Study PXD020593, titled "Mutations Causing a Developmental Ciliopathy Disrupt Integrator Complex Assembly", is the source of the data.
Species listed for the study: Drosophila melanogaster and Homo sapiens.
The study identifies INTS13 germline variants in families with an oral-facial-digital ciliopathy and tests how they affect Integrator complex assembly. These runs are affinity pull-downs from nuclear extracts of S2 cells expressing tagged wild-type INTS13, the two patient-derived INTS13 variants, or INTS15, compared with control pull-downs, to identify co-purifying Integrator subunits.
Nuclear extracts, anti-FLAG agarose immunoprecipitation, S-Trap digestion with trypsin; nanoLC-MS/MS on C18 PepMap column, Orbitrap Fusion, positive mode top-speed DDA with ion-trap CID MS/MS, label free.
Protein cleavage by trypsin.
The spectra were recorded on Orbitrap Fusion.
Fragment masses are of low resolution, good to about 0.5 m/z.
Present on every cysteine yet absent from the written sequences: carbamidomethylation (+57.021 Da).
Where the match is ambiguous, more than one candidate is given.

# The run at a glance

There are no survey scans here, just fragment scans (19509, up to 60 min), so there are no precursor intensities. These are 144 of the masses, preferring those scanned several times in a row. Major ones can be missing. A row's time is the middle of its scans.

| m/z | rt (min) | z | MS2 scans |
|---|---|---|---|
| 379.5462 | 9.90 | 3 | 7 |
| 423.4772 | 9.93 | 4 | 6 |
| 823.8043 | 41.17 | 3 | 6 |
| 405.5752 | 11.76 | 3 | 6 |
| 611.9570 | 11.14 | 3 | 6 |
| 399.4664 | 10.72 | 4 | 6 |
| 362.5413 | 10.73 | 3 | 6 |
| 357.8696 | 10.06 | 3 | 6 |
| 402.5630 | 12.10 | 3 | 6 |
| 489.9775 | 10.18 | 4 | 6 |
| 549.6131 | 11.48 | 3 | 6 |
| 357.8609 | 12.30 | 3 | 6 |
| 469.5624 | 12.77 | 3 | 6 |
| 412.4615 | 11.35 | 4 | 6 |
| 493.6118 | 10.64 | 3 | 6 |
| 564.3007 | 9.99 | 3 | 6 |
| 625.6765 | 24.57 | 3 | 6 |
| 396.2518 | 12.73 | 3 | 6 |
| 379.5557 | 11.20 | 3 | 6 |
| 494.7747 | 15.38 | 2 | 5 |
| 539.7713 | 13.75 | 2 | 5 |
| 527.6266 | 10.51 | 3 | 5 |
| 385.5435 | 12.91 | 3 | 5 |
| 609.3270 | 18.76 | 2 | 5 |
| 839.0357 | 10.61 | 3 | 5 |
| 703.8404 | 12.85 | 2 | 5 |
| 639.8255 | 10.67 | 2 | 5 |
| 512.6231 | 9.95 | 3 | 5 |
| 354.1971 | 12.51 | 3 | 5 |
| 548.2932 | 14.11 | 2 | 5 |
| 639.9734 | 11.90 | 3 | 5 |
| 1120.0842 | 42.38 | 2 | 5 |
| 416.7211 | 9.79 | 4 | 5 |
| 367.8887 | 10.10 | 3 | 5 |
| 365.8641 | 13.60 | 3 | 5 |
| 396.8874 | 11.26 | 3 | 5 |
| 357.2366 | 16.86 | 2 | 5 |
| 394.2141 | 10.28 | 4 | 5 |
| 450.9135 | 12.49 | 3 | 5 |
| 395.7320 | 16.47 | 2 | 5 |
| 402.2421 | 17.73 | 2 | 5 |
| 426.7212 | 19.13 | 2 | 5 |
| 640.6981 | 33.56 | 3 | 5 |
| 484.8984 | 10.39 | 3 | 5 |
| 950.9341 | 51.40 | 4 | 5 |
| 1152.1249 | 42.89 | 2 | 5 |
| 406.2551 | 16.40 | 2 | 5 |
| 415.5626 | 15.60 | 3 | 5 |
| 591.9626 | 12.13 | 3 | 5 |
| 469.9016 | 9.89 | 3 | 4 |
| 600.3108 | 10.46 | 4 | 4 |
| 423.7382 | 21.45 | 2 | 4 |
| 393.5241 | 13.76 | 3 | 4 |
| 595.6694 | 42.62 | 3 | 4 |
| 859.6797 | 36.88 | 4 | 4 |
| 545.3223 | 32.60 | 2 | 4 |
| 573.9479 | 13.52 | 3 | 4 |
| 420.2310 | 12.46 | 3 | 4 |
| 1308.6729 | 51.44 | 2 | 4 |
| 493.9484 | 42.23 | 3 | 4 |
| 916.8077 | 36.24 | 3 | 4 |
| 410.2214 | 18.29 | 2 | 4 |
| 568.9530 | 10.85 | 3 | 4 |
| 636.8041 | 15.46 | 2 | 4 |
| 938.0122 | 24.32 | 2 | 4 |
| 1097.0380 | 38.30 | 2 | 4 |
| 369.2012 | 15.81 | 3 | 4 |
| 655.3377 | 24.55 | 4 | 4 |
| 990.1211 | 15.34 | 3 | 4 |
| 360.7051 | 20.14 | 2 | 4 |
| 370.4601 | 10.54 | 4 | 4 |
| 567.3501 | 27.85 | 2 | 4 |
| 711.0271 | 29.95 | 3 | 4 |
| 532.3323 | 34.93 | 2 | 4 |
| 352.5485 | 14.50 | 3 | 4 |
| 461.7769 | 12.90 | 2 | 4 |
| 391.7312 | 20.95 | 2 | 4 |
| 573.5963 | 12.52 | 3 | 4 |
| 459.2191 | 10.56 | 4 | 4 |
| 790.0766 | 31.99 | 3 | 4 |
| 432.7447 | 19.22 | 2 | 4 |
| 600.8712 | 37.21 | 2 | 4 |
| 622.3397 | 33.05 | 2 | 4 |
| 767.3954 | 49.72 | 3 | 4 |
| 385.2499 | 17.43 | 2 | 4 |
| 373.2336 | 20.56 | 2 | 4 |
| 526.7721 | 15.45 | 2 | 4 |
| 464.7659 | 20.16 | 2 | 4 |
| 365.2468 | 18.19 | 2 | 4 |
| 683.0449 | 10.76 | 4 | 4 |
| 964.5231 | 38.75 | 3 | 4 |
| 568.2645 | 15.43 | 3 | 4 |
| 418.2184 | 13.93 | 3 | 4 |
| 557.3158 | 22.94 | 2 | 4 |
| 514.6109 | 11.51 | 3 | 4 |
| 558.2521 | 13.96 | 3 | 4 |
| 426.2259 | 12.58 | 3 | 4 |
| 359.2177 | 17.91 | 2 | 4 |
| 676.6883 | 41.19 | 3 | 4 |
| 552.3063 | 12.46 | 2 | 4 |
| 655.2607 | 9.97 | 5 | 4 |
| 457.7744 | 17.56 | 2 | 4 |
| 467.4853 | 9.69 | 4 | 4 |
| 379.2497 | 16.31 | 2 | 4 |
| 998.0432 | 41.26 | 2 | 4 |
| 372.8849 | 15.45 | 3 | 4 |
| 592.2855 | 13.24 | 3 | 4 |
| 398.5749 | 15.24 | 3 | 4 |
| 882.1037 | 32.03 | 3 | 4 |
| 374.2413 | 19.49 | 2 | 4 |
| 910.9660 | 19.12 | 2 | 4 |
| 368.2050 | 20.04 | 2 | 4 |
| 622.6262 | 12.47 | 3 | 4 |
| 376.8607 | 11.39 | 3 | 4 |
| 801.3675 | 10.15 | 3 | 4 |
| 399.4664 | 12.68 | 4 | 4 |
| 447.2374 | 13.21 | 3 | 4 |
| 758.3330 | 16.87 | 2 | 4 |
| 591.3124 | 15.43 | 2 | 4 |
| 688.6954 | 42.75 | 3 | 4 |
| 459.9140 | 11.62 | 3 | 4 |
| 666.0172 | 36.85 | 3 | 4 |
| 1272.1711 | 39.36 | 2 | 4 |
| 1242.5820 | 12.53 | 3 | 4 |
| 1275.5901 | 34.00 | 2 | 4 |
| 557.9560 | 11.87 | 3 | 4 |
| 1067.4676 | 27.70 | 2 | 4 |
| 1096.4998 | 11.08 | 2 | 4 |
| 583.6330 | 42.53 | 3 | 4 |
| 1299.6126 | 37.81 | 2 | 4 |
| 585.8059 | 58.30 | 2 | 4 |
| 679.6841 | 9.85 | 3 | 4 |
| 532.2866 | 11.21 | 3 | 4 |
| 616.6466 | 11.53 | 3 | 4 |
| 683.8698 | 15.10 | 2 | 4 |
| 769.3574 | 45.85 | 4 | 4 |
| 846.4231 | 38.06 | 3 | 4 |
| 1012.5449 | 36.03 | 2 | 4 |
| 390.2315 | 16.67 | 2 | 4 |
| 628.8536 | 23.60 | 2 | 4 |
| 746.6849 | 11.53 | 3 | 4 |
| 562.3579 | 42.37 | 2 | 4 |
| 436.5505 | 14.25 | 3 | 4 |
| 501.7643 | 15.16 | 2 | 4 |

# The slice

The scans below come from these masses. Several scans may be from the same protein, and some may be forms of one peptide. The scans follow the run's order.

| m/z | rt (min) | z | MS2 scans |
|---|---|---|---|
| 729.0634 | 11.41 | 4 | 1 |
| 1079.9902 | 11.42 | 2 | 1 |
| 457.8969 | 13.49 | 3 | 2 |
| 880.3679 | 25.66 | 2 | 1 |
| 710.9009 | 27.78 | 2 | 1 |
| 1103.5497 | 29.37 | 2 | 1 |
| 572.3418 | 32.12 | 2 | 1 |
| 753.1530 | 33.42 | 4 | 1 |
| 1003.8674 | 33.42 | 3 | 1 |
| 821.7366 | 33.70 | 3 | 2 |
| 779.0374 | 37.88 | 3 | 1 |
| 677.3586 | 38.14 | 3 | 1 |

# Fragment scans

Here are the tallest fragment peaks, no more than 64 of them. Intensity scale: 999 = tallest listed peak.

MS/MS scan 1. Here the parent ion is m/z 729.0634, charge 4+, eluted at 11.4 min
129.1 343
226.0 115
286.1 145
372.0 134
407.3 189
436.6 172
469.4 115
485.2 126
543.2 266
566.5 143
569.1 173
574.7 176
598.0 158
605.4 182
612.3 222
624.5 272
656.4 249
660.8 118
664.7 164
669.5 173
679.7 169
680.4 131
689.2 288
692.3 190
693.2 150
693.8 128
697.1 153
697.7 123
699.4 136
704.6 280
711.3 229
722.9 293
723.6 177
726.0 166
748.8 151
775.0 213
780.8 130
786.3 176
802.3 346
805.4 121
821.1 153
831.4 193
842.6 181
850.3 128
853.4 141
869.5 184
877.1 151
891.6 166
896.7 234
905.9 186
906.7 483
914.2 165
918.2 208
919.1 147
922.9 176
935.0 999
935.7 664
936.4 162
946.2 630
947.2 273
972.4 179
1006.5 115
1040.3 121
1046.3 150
Ranking:
1. YHDMGGGGGGGVGGGGGSNAYSMQPHHQQR | 90%
Source protein: Transcription elongation factor SPT6 (Spt6, Q9W420, Drosophila melanogaster)
Fragment ions:
129.1 343 ?
226.0 115 ?
286.1 145 ?
372.0 134 ?
407.3 189 ?
436.6 172 ?
469.4 115 ?
485.2 126 ?
543.2 266 ?
566.5 143 ?
569.1 173 ?
574.7 176 ?
598.0 158 ?
605.4 182 ?
612.3 222 ?
624.5 272 ?
656.4 249 ?
660.8 118 ?
664.7 164 ?
669.5 173 ?
679.7 169 ?
680.4 131 ?
689.2 288 ?
692.3 190 ?
693.2 150 ?
693.8 128 ?
697.1 153 ?
697.7 123 ?
699.4 136 ?
704.6 280 ?
711.3 229 ?
722.9 293 ?
723.6 177 ?
726.0 166 ?
748.8 151 ?
775.0 213 b8
780.8 130 ?
786.3 176 ?
802.3 346 y6
805.4 121 ?
821.1 153 ?
831.4 193 ?
842.6 181 ?
850.3 128 ?
853.4 141 ?
869.5 184 ?
877.1 151 ?
891.6 166 ?
896.7 234 ?
905.9 186 ?
906.7 483 y17²⁺
914.2 165 ?
918.2 208 ?
919.1 147 ?
922.9 176 ?
935.0 999 y18²⁺
935.7 664 ?
936.4 162 ?
946.2 630 b11
947.2 273 b11 13C
972.4 179 ?
1006.5 115 ?
1040.3 121 ?
1046.3 150 ?

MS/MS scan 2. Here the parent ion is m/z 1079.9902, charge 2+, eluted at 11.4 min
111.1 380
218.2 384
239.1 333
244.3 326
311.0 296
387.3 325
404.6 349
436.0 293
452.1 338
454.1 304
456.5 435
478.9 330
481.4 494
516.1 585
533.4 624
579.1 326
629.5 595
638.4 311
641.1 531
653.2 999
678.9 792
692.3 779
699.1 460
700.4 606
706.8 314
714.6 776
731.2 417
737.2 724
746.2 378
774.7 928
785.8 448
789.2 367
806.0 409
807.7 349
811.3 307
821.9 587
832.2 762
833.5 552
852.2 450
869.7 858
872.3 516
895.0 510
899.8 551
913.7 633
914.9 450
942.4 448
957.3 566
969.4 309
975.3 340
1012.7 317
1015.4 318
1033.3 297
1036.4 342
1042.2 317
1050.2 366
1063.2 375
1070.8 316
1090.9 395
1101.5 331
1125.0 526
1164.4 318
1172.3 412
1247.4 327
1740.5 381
Ranking:
1. HTETTETNADNETVTEPAAK | 60%
2. other | 40%
Source protein: Pre-mRNA-splicing factor CWC22 homolog (ncm, Q9VJ87, Drosophila melanogaster), if the peptide is right
Fragment ions:
111.1 380 ?
218.2 384 y2
239.1 333 b2
244.3 326 ?
311.0 296 ?
387.3 325 ?
404.6 349 ?
436.0 293 ?
452.1 338 ?
454.1 304 ?
456.5 435 ?
478.9 330 ?
481.4 494 ?
516.1 585 ?
533.4 624 ?
579.1 326 ?
629.5 595 ?
638.4 311 ?
641.1 531 ?
653.2 999 ?
678.9 792 ?
692.3 779 ?
699.1 460 b6
700.4 606 ?
706.8 314 ?
714.6 776 ?
731.2 417 y14²⁺
737.2 724 ?
746.2 378 ?
774.7 928 ?
785.8 448 ?
789.2 367 ?
806.0 409 ?
807.7 349 ?
811.3 307 ?
821.9 587 ?
832.2 762 ?
833.5 552 ?
852.2 450 ?
869.7 858 ?
872.3 516 ?
895.0 510 ?
899.8 551 ?
913.7 633 ?
914.9 450 ?
942.4 448 ?
957.3 566 ?
969.4 309 ?
975.3 340 ?
1012.7 317 ?
1015.4 318 ?
1033.3 297 ?
1036.4 342 ?
1042.2 317 ?
1050.2 366 ?
1063.2 375 ?
1070.8 316 prec-H2O²⁺
1090.9 395 ?
1101.5 331 ?
1125.0 526 ?
1164.4 318 ?
1172.3 412 ?
1247.4 327 ?
1740.5 381 ?

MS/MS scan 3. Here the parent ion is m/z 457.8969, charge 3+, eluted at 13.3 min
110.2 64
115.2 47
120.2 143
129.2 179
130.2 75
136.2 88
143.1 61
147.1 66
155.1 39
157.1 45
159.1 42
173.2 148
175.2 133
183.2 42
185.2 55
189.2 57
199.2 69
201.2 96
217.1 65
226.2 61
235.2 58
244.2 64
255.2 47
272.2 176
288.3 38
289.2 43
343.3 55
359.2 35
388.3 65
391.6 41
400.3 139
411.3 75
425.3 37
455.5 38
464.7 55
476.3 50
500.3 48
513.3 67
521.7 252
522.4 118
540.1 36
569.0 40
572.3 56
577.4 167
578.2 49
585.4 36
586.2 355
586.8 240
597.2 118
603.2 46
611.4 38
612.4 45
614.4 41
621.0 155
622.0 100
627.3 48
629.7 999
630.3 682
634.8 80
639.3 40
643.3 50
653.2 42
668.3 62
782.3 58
Ranking: unidentified

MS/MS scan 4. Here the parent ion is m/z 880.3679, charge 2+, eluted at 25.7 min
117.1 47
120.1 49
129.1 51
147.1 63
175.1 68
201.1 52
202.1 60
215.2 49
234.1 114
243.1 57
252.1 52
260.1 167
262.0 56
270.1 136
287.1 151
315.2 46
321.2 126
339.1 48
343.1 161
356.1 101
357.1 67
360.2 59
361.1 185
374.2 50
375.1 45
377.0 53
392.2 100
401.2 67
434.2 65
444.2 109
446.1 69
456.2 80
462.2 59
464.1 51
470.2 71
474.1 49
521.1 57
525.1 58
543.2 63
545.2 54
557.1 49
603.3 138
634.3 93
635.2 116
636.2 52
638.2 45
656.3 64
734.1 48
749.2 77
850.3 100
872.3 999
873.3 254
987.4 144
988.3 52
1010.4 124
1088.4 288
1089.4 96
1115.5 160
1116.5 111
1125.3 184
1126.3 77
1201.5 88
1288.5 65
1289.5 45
Ranking:
1. (ac)-MISNFDCTDNQASSK | 99%
Source protein: Microtubule-associated protein Jupiter (Jupiter-RD, B5RJ67, Drosophila melanogaster)
Fragment ions:
117.1 47 ?
120.1 49 immonium F
129.1 51 y1-H2O
147.1 63 y1
175.1 68 ?
201.1 52 ?
202.1 60 ?
215.2 49 ?
234.1 114 y2
243.1 57 ?
252.1 52 ?
260.1 167 ?
262.0 56 ?
270.1 136 b2-NH3
287.1 151 b2
315.2 46 ?
321.2 126 y3
339.1 48 ?
343.1 161 ?
356.1 101 b3-H2O
357.1 67 ?
360.2 59 ?
361.1 185 ?
374.2 50 ?
375.1 45 ?
377.0 53 ?
392.2 100 y4
401.2 67 ?
434.2 65 ?
444.2 109 ?
446.1 69 ?
456.2 80 ?
462.2 59 ?
464.1 51 ?
470.2 71 b4-H2O
474.1 49 ?
521.1 57 ?
525.1 58 ?
543.2 63 ?
545.2 54 ?
557.1 49 ?
603.3 138 ?
634.3 93 y6
635.2 116 b5
636.2 52 b5 13C
638.2 45 ?
656.3 64 ?
734.1 48 ?
749.2 77 y7
850.3 100 y8
872.3 999 prec-NH3²⁺
873.3 254 ?
987.4 144 ?
988.3 52 ?
1010.4 124 y9
1088.4 288 ?
1089.4 96 ?
1115.5 160 ?
1116.5 111 ?
1125.3 184 y10
1126.3 77 ?
1201.5 88 ?
1288.5 65 ?
1289.5 45 ?

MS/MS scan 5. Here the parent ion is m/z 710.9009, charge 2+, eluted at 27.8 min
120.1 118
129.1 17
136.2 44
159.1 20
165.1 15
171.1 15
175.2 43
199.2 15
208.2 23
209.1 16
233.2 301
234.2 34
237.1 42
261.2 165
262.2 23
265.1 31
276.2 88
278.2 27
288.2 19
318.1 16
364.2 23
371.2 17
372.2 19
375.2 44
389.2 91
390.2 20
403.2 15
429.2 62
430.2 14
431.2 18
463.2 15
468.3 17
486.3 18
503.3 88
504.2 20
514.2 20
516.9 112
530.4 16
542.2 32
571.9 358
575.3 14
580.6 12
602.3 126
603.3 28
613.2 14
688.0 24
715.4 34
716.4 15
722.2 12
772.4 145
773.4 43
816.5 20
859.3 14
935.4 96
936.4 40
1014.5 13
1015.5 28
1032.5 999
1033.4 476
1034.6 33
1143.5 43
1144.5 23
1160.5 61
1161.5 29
Ranking:
1. LFQPYGLVQSIR | 99%
Source protein: FI22814p1 (CG12288-RA, S5NID7, Drosophila melanogaster)
Fragment ions:
120.1 118 immonium F
129.1 17 ?
136.2 44 immonium Y
159.1 20 ?
165.1 15 ?
171.1 15 ?
175.2 43 y1
199.2 15 ?
208.2 23 ?
209.1 16 ?
233.2 301 a2
234.2 34 ?
237.1 42 ?
261.2 165 b2
262.2 23 ?
265.1 31 ?
276.2 88 ?
278.2 27 ?
288.2 19 y2
318.1 16 ?
364.2 23 ?
371.2 17 ?
372.2 19 ?
375.2 44 y3
389.2 91 b3
390.2 20 b3 13C
403.2 15 ?
429.2 62 ?
430.2 14 ?
431.2 18 ?
463.2 15 ?
468.3 17 ?
486.3 18 ?
503.3 88 y4
504.2 20 y4 13C
514.2 20 ?
516.9 112 y9²⁺
530.4 16 ?
542.2 32 ?
571.9 358 y10-H2O²⁺
575.3 14 ?
580.6 12 ?
602.3 126 y5
603.3 28 y5 13C
613.2 14 ?
688.0 24 ?
715.4 34 y6
716.4 15 y6 13C
722.2 12 ?
772.4 145 y7
773.4 43 y7 13C
816.5 20 ?
859.3 14 ?
935.4 96 y8
936.4 40 y8 13C
1014.5 13 ?
1015.5 28 y9-NH3
1032.5 999 y9
1033.4 476 y9 13C
1034.6 33 ?
1143.5 43 y10-NH3
1144.5 23 y10-NH3 13C
1160.5 61 y10
1161.5 29 y10 13C

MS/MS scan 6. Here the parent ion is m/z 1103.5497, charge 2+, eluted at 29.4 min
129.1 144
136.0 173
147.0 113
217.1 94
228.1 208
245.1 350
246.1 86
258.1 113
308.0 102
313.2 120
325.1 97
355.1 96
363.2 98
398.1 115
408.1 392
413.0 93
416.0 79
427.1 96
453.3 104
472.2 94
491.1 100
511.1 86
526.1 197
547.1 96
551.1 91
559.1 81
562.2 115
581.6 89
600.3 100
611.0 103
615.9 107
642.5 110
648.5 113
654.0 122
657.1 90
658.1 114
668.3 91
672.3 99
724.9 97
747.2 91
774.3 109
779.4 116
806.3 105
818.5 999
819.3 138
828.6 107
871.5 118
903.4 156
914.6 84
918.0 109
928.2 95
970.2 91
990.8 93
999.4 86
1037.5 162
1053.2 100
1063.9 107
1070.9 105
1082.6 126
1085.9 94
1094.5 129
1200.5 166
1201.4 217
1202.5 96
Ranking:
1. TSSSAIQVMTPISPMLASPCK | 99%
Source protein: DNA ligase (DNAlig3, Q9VG84, Drosophila melanogaster)
Fragment ions:
129.1 144 ?
136.0 173 ?
147.0 113 y1
217.1 94 ?
228.1 208 ?
245.1 350 ?
246.1 86 ?
258.1 113 b3-H2O
308.0 102 ?
313.2 120 ?
325.1 97 ?
355.1 96 ?
363.2 98 b4
398.1 115 ?
408.1 392 ?
413.0 93 ?
416.0 79 b5-H2O
427.1 96 ?
453.3 104 ?
472.2 94 ?
491.1 100 y4
511.1 86 ?
526.1 197 ?
547.1 96 b6
551.1 91 ?
559.1 81 ?
562.2 115 y5
581.6 89 ?
600.3 100 ?
611.0 103 ?
615.9 107 ?
642.5 110 ?
648.5 113 ?
654.0 122 ?
657.1 90 b7-H2O
658.1 114 b7-NH3 or y6-NH3
668.3 91 ?
672.3 99 ?
724.9 97 ?
747.2 91 ?
774.3 109 b8
779.4 116 ?
806.3 105 y7
818.5 999 ?
819.3 138 ?
828.6 107 ?
871.5 118 ?
903.4 156 y8
914.6 84 ?
918.0 109 ?
928.2 95 ?
970.2 91 ?
990.8 93 ?
999.4 86 ?
1037.5 162 ?
1053.2 100 y20²⁺
1063.9 107 ?
1070.9 105 ?
1082.6 126 ?
1085.9 94 ?
1094.5 129 prec-H2O²⁺
1200.5 166 y11
1201.4 217 ?
1202.5 96 ?

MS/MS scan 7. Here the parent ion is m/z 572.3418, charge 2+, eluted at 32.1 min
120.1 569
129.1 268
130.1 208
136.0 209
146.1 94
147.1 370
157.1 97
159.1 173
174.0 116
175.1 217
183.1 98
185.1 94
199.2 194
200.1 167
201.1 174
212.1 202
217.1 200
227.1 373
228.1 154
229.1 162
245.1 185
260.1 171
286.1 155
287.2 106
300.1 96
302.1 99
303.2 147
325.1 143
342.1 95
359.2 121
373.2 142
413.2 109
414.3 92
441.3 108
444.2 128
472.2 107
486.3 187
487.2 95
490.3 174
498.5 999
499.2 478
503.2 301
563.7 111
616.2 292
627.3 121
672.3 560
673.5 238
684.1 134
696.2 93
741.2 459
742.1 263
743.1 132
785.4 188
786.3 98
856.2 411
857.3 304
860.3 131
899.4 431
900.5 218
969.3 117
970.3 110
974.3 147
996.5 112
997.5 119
Ranking:
1. FPNIGELLLK | 99%
Source protein: Pre-mRNA-splicing factor CWC22 homolog (ncm, Q9VJ87, Drosophila melanogaster)
Fragment ions:
120.1 569 ?
129.1 268 y1-H2O
130.1 208 ?
136.0 209 ?
146.1 94 ?
147.1 370 y1
157.1 97 ?
159.1 173 ?
174.0 116 ?
175.1 217 ?
183.1 98 ?
185.1 94 ?
199.2 194 ?
200.1 167 ?
201.1 174 ?
212.1 202 ?
217.1 200 a2
227.1 373 b2-H2O
228.1 154 ?
229.1 162 ?
245.1 185 b2
260.1 171 y2
286.1 155 ?
287.2 106 ?
300.1 96 ?
302.1 99 ?
303.2 147 ?
325.1 143 ?
342.1 95 b3-NH3
359.2 121 b3
373.2 142 y3
413.2 109 ?
414.3 92 ?
441.3 108 ?
444.2 128 a4
472.2 107 b4
486.3 187 y4
487.2 95 ?
490.3 174 ?
498.5 999 ?
499.2 478 ?
503.2 301 ?
563.7 111 ?
616.2 292 ?
627.3 121 ?
672.3 560 y6
673.5 238 y6 13C
684.1 134 ?
696.2 93 ?
741.2 459 ?
742.1 263 ?
743.1 132 ?
785.4 188 y7
786.3 98 y7 13C
856.2 411 ?
857.3 304 ?
860.3 131 ?
899.4 431 y8
900.5 218 y8 13C
969.3 117 ?
970.3 110 ?
974.3 147 ?
996.5 112 y9
997.5 119 b9

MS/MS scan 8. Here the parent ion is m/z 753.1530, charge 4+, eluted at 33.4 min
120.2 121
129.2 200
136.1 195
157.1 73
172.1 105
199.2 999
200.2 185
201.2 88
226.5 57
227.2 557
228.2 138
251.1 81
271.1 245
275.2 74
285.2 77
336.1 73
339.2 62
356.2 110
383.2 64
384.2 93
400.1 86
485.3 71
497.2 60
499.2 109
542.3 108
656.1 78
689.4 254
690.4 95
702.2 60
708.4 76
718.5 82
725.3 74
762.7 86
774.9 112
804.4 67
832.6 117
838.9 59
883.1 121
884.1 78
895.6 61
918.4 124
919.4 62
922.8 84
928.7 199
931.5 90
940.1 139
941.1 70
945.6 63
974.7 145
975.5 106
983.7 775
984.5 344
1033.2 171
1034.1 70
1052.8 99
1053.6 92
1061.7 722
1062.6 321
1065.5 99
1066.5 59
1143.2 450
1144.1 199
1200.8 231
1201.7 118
Ranking:
1. LIVGNLDYGVSNTDIKELFNDFGPIKK | 99%
Source protein: LD24793p (Ref1, Q9V3E7, Drosophila melanogaster)
Fragment ions:
120.2 121 immonium F
129.2 200 ?
136.1 195 immonium Y
157.1 73 ?
172.1 105 ?
199.2 999 a2
200.2 185 ?
201.2 88 ?
226.5 57 ?
227.2 557 b2
228.2 138 ?
251.1 81 ?
271.1 245 ?
275.2 74 y2
285.2 77 ?
336.1 73 ?
339.2 62 ?
356.2 110 ?
383.2 64 b4
384.2 93 ?
400.1 86 ?
485.3 71 y4
497.2 60 b5
499.2 109 ?
542.3 108 y5
656.1 78 y17³⁺
689.4 254 y6
690.4 95 y6 13C
702.2 60 ?
708.4 76 ?
718.5 82 y12²⁺
725.3 74 b7
762.7 86 y20³⁺
774.9 112 y13²⁺
804.4 67 y7
832.6 117 y14²⁺
838.9 59 ?
883.1 121 y15²⁺
884.1 78 ?
895.6 61 y24³⁺
918.4 124 y8
919.4 62 y8 13C
922.8 84 ?
928.7 199 y25³⁺
931.5 90 ?
940.1 139 y16²⁺
941.1 70 ?
945.6 63 b9
974.7 145 y17-H2O²⁺
975.5 106 ?
983.7 775 y17²⁺
984.5 344 ?
1033.2 171 y18²⁺
1034.1 70 ?
1052.8 99 ?
1053.6 92 ?
1061.7 722 y19²⁺
1062.6 321 ?
1065.5 99 y9
1066.5 59 y9 13C
1143.2 450 y20²⁺
1144.1 199 ?
1200.8 231 y21²⁺
1201.7 118 ?

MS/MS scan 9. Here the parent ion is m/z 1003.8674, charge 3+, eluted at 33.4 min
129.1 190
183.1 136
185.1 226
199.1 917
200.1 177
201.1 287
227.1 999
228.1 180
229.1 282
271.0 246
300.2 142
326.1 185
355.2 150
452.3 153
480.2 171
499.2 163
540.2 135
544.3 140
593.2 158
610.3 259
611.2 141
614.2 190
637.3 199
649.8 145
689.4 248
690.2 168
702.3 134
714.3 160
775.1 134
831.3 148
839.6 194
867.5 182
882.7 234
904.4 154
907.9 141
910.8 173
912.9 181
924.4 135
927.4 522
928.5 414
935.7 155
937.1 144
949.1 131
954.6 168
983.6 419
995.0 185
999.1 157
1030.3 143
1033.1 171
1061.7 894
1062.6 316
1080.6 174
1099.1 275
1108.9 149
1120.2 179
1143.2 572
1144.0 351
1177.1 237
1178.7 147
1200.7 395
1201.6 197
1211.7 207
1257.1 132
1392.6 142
Same neutral mass as scan 8, at another charge and at about the same time. The peaks in common include scan 8's b2, y6, y13²⁺, y17²⁺, y18²⁺, y19²⁺, y20²⁺ and y21²⁺.
Ranking:
1. LIVGNLDYGVSNTDIKELFNDFGPIKK | 90%
Source protein: LD24793p (Ref1, Q9V3E7, Drosophila melanogaster)
Fragment ions:
129.1 190 y1-H2O
183.1 136 ?
185.1 226 ?
199.1 917 a2
200.1 177 ?
201.1 287 ?
227.1 999 b2
228.1 180 ?
229.1 282 ?
271.0 246 ?
300.2 142 ?
326.1 185 b3
355.2 150 a4
452.3 153 ?
480.2 171 b5-NH3
499.2 163 ?
540.2 135 ?
544.3 140 ?
593.2 158 ?
610.3 259 b6
611.2 141 ?
614.2 190 ?
637.3 199 ?
649.8 145 ?
689.4 248 y6
690.2 168 ?
702.3 134 ?
714.3 160 ?
775.1 134 y13²⁺
831.3 148 ?
839.6 194 ?
867.5 182 ?
882.7 234 ?
904.4 154 ?
907.9 141 ?
910.8 173 ?
912.9 181 ?
924.4 135 ?
927.4 522 b9-H2O
928.5 414 ?
935.7 155 ?
937.1 144 ?
949.1 131 ?
954.6 168 ?
983.6 419 y17²⁺
995.0 185 ?
999.1 157 ?
1030.3 143 ?
1033.1 171 y18²⁺
1061.7 894 y19²⁺
1062.6 316 ?
1080.6 174 ?
1099.1 275 ?
1108.9 149 ?
1120.2 179 ?
1143.2 572 y20²⁺
1144.0 351 ?
1177.1 237 ?
1178.7 147 y10
1200.7 395 y21²⁺
1201.6 197 ?
1211.7 207 ?
1257.1 132 y22²⁺
1392.6 142 y25²⁺

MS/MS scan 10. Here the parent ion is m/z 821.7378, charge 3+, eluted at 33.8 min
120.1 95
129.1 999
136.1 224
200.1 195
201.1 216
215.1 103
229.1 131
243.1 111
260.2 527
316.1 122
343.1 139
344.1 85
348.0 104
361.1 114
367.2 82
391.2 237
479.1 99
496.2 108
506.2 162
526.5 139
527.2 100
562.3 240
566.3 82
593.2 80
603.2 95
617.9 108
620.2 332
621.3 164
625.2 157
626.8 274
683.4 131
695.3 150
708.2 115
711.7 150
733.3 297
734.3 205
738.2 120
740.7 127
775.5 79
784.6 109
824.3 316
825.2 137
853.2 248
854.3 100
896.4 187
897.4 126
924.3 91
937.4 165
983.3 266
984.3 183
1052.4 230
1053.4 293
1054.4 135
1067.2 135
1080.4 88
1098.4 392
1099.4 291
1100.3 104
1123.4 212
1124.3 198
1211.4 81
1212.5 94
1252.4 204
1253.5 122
Ranking:
1. KAPPTAEELDAELDSYINDMKI | 99%
Source protein: LD24793p (Ref1, Q9V3E7, Drosophila melanogaster)
Fragment ions:
120.1 95 ?
129.1 999 ?
136.1 224 immonium Y
200.1 195 b2
201.1 216 ?
215.1 103 ?
229.1 131 ?
243.1 111 ?
260.2 527 y2
316.1 122 ?
343.1 139 ?
344.1 85 ?
348.0 104 b7²⁺
361.1 114 ?
367.2 82 y6²⁺
391.2 237 y3
479.1 99 ?
496.2 108 ?
506.2 162 y4
526.5 139 ?
527.2 100 ?
562.3 240 b11²⁺
566.3 82 b6
593.2 80 ?
603.2 95 y5-NH3
617.9 108 b12-H2O²⁺
620.2 332 y5
621.3 164 y5 13C
625.2 157 ?
626.8 274 b12²⁺
683.4 131 b13²⁺
695.3 150 b7
708.2 115 ?
711.7 150 ?
733.3 297 y6
734.3 205 ?
738.2 120 ?
740.7 127 b14²⁺
775.5 79 b15-H2O²⁺
784.6 109 b15²⁺
824.3 316 b8
825.2 137 b8 13C
853.2 248 ?
854.3 100 ?
896.4 187 y7
897.4 126 y7 13C
924.3 91 ?
937.4 165 b9
983.3 266 y8
984.3 183 y8 13C
1052.4 230 b10
1053.4 293 ?
1054.4 135 ?
1067.2 135 ?
1080.4 88 y9-H2O
1098.4 392 y9
1099.4 291 y9 13C
1100.3 104 ?
1123.4 212 b11 or y20-H2O²⁺
1124.3 198 ?
1211.4 81 y10
1212.5 94 ?
1252.4 204 b12
1253.5 122 b12 13C

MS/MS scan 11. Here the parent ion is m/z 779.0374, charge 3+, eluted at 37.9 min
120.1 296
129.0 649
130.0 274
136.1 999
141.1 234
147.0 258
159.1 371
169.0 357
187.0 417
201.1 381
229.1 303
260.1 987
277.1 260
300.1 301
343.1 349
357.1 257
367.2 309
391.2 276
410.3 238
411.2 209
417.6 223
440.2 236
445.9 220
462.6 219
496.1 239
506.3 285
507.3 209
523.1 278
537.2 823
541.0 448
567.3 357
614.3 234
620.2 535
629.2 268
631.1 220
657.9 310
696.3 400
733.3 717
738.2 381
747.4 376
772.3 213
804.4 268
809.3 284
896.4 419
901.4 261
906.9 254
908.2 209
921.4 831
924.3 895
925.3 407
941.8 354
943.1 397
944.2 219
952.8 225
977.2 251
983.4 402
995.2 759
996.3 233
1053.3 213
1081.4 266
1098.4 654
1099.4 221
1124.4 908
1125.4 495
Compared with scan 10, this peptide measures about 128.10 Da lighter. Shared peaks include scan 10's y2, y3, y4, y5, y6, y7, y8 and y9. Shifted by that mass: scan 10's b7 to 567.3 (b6 here), b8 to 696.3 (b7 here), b9 to 809.3 (b8 here), b10 to 924.3 (b9 here), b12 to 1124.4 (b11 here).
Ranking:
1. APPTAEELDAELDSYINDMKI | 99%
Source protein: LD24793p (Ref1, Q9V3E7, Drosophila melanogaster)
Fragment ions:
120.1 296 ?
129.0 649 ?
130.0 274 ?
136.1 999 immonium Y
141.1 234 ?
147.0 258 ?
159.1 371 ?
169.0 357 b2
187.0 417 ?
201.1 381 ?
229.1 303 ?
260.1 987 y2
277.1 260 ?
300.1 301 ?
343.1 349 ?
357.1 257 ?
367.2 309 b4 or y6²⁺
391.2 276 y3
410.3 238 ?
411.2 209 ?
417.6 223 ?
440.2 236 ?
445.9 220 ?
462.6 219 b9²⁺
496.1 239 ?
506.3 285 y4
507.3 209 ?
523.1 278 ?
537.2 823 ?
541.0 448 ?
567.3 357 b6
614.3 234 ?
620.2 535 y5
629.2 268 ?
631.1 220 ?
657.9 310 ?
696.3 400 b7
733.3 717 y6
738.2 381 ?
747.4 376 ?
772.3 213 ?
804.4 268 ?
809.3 284 b8
896.4 419 y7
901.4 261 ?
906.9 254 ?
908.2 209 ?
921.4 831 ?
924.3 895 b9
925.3 407 b9 13C
941.8 354 ?
943.1 397 ?
944.2 219 ?
952.8 225 ?
977.2 251 ?
983.4 402 y8
995.2 759 ?
996.3 233 ?
1053.3 213 ?
1081.4 266 y9-NH3
1098.4 654 y9
1099.4 221 y9 13C
1124.4 908 b11
1125.4 495 b11 13C

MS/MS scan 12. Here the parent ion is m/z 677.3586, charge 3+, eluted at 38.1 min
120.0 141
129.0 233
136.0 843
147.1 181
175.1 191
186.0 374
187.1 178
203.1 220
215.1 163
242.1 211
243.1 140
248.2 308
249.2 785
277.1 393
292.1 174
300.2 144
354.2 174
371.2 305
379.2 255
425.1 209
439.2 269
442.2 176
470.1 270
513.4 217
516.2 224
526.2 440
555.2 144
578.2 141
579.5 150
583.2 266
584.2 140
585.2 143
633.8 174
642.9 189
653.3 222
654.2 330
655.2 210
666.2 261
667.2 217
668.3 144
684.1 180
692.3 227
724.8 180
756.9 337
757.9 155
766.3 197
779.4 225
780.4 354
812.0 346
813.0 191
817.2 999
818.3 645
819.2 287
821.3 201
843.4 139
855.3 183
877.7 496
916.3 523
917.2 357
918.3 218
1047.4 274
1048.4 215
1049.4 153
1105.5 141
Ranking:
1. LYLQEVEEM(ox)LLHLVER | 99%
Source protein: DNA ligase (DNAlig3, Q9VG84, Drosophila melanogaster)
Fragment ions:
120.0 141 ?
129.0 233 ?
136.0 843 immonium Y
147.1 181 ?
175.1 191 y1
186.0 374 ?
187.1 178 ?
203.1 220 ?
215.1 163 ?
242.1 211 ?
243.1 140 ?
248.2 308 ?
249.2 785 a2
277.1 393 b2
292.1 174 ?
300.2 144 ?
354.2 174 ?
371.2 305 ?
379.2 255 ?
425.1 209 ?
439.2 269 ?
442.2 176 ?
470.1 270 ?
513.4 217 ?
516.2 224 y4
526.2 440 ?
555.2 144 ?
578.2 141 y9²⁺
579.5 150 ?
583.2 266 ?
584.2 140 ?
585.2 143 ?
633.8 174 ?
642.9 189 y10²⁺
653.3 222 y5
654.2 330 ?
655.2 210 ?
666.2 261 ?
667.2 217 ?
668.3 144 ?
684.1 180 ?
692.3 227 y11²⁺
724.8 180 ?
756.9 337 y12²⁺
757.9 155 ?
766.3 197 y6
779.4 225 ?
780.4 354 ?
812.0 346 ?
813.0 191 ?
817.2 999 ?
818.3 645 ?
819.2 287 ?
821.3 201 y13²⁺
843.4 139 ?
855.3 183 ?
877.7 496 y14²⁺
916.3 523 ?
917.2 357 ?
918.3 218 ?
1047.4 274 ?
1048.4 215 ?
1049.4 153 ?
1105.5 141 ?

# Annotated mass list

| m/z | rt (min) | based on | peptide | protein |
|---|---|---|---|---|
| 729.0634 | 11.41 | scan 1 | YHDMGGGGGGGVGGGGGSNAYSMQPHHQQR | Spt6 |
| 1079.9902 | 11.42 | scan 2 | HTETTETNADNETVTEPAAK (uncertain) | ncm, if the peptide is right |
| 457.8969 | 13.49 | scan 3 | unlabelled | - |
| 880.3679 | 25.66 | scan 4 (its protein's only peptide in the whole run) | (ac)-MISNFDCTDNQASSK | Jupiter-RD (rests on one peptide) |
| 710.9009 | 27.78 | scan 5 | LFQPYGLVQSIR | FI22814p1 (S5NID7) |
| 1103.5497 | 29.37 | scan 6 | TSSSAIQVMTPISPMLASPCK | DNAlig3 |
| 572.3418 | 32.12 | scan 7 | FPNIGELLLK | ncm |
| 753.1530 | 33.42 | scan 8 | LIVGNLDYGVSNTDIKELFNDFGPIKK | Ref1 |
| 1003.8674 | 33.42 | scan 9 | LIVGNLDYGVSNTDIKELFNDFGPIKK | Ref1 |
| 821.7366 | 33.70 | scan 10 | KAPPTAEELDAELDSYINDMKI | Ref1 |
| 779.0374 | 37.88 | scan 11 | APPTAEELDAELDSYINDMKI | Ref1 |
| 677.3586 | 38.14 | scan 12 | LYLQEVEEM(ox)LLHLVER | DNAlig3 |

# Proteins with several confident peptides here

- Scans 6 and 12: 2 peptides of DNA ligase (DNAlig3, Q9VG84, Drosophila melanogaster). These scans cover residues 143-158 and 244-264 of its 806 residues.
- Scans 8, 9, 10 and 11: 3 peptides of LD24793p (Ref1, Q9V3E7, Drosophila melanogaster). These scans cover residues 111-137 and 245-266 of its 266 residues.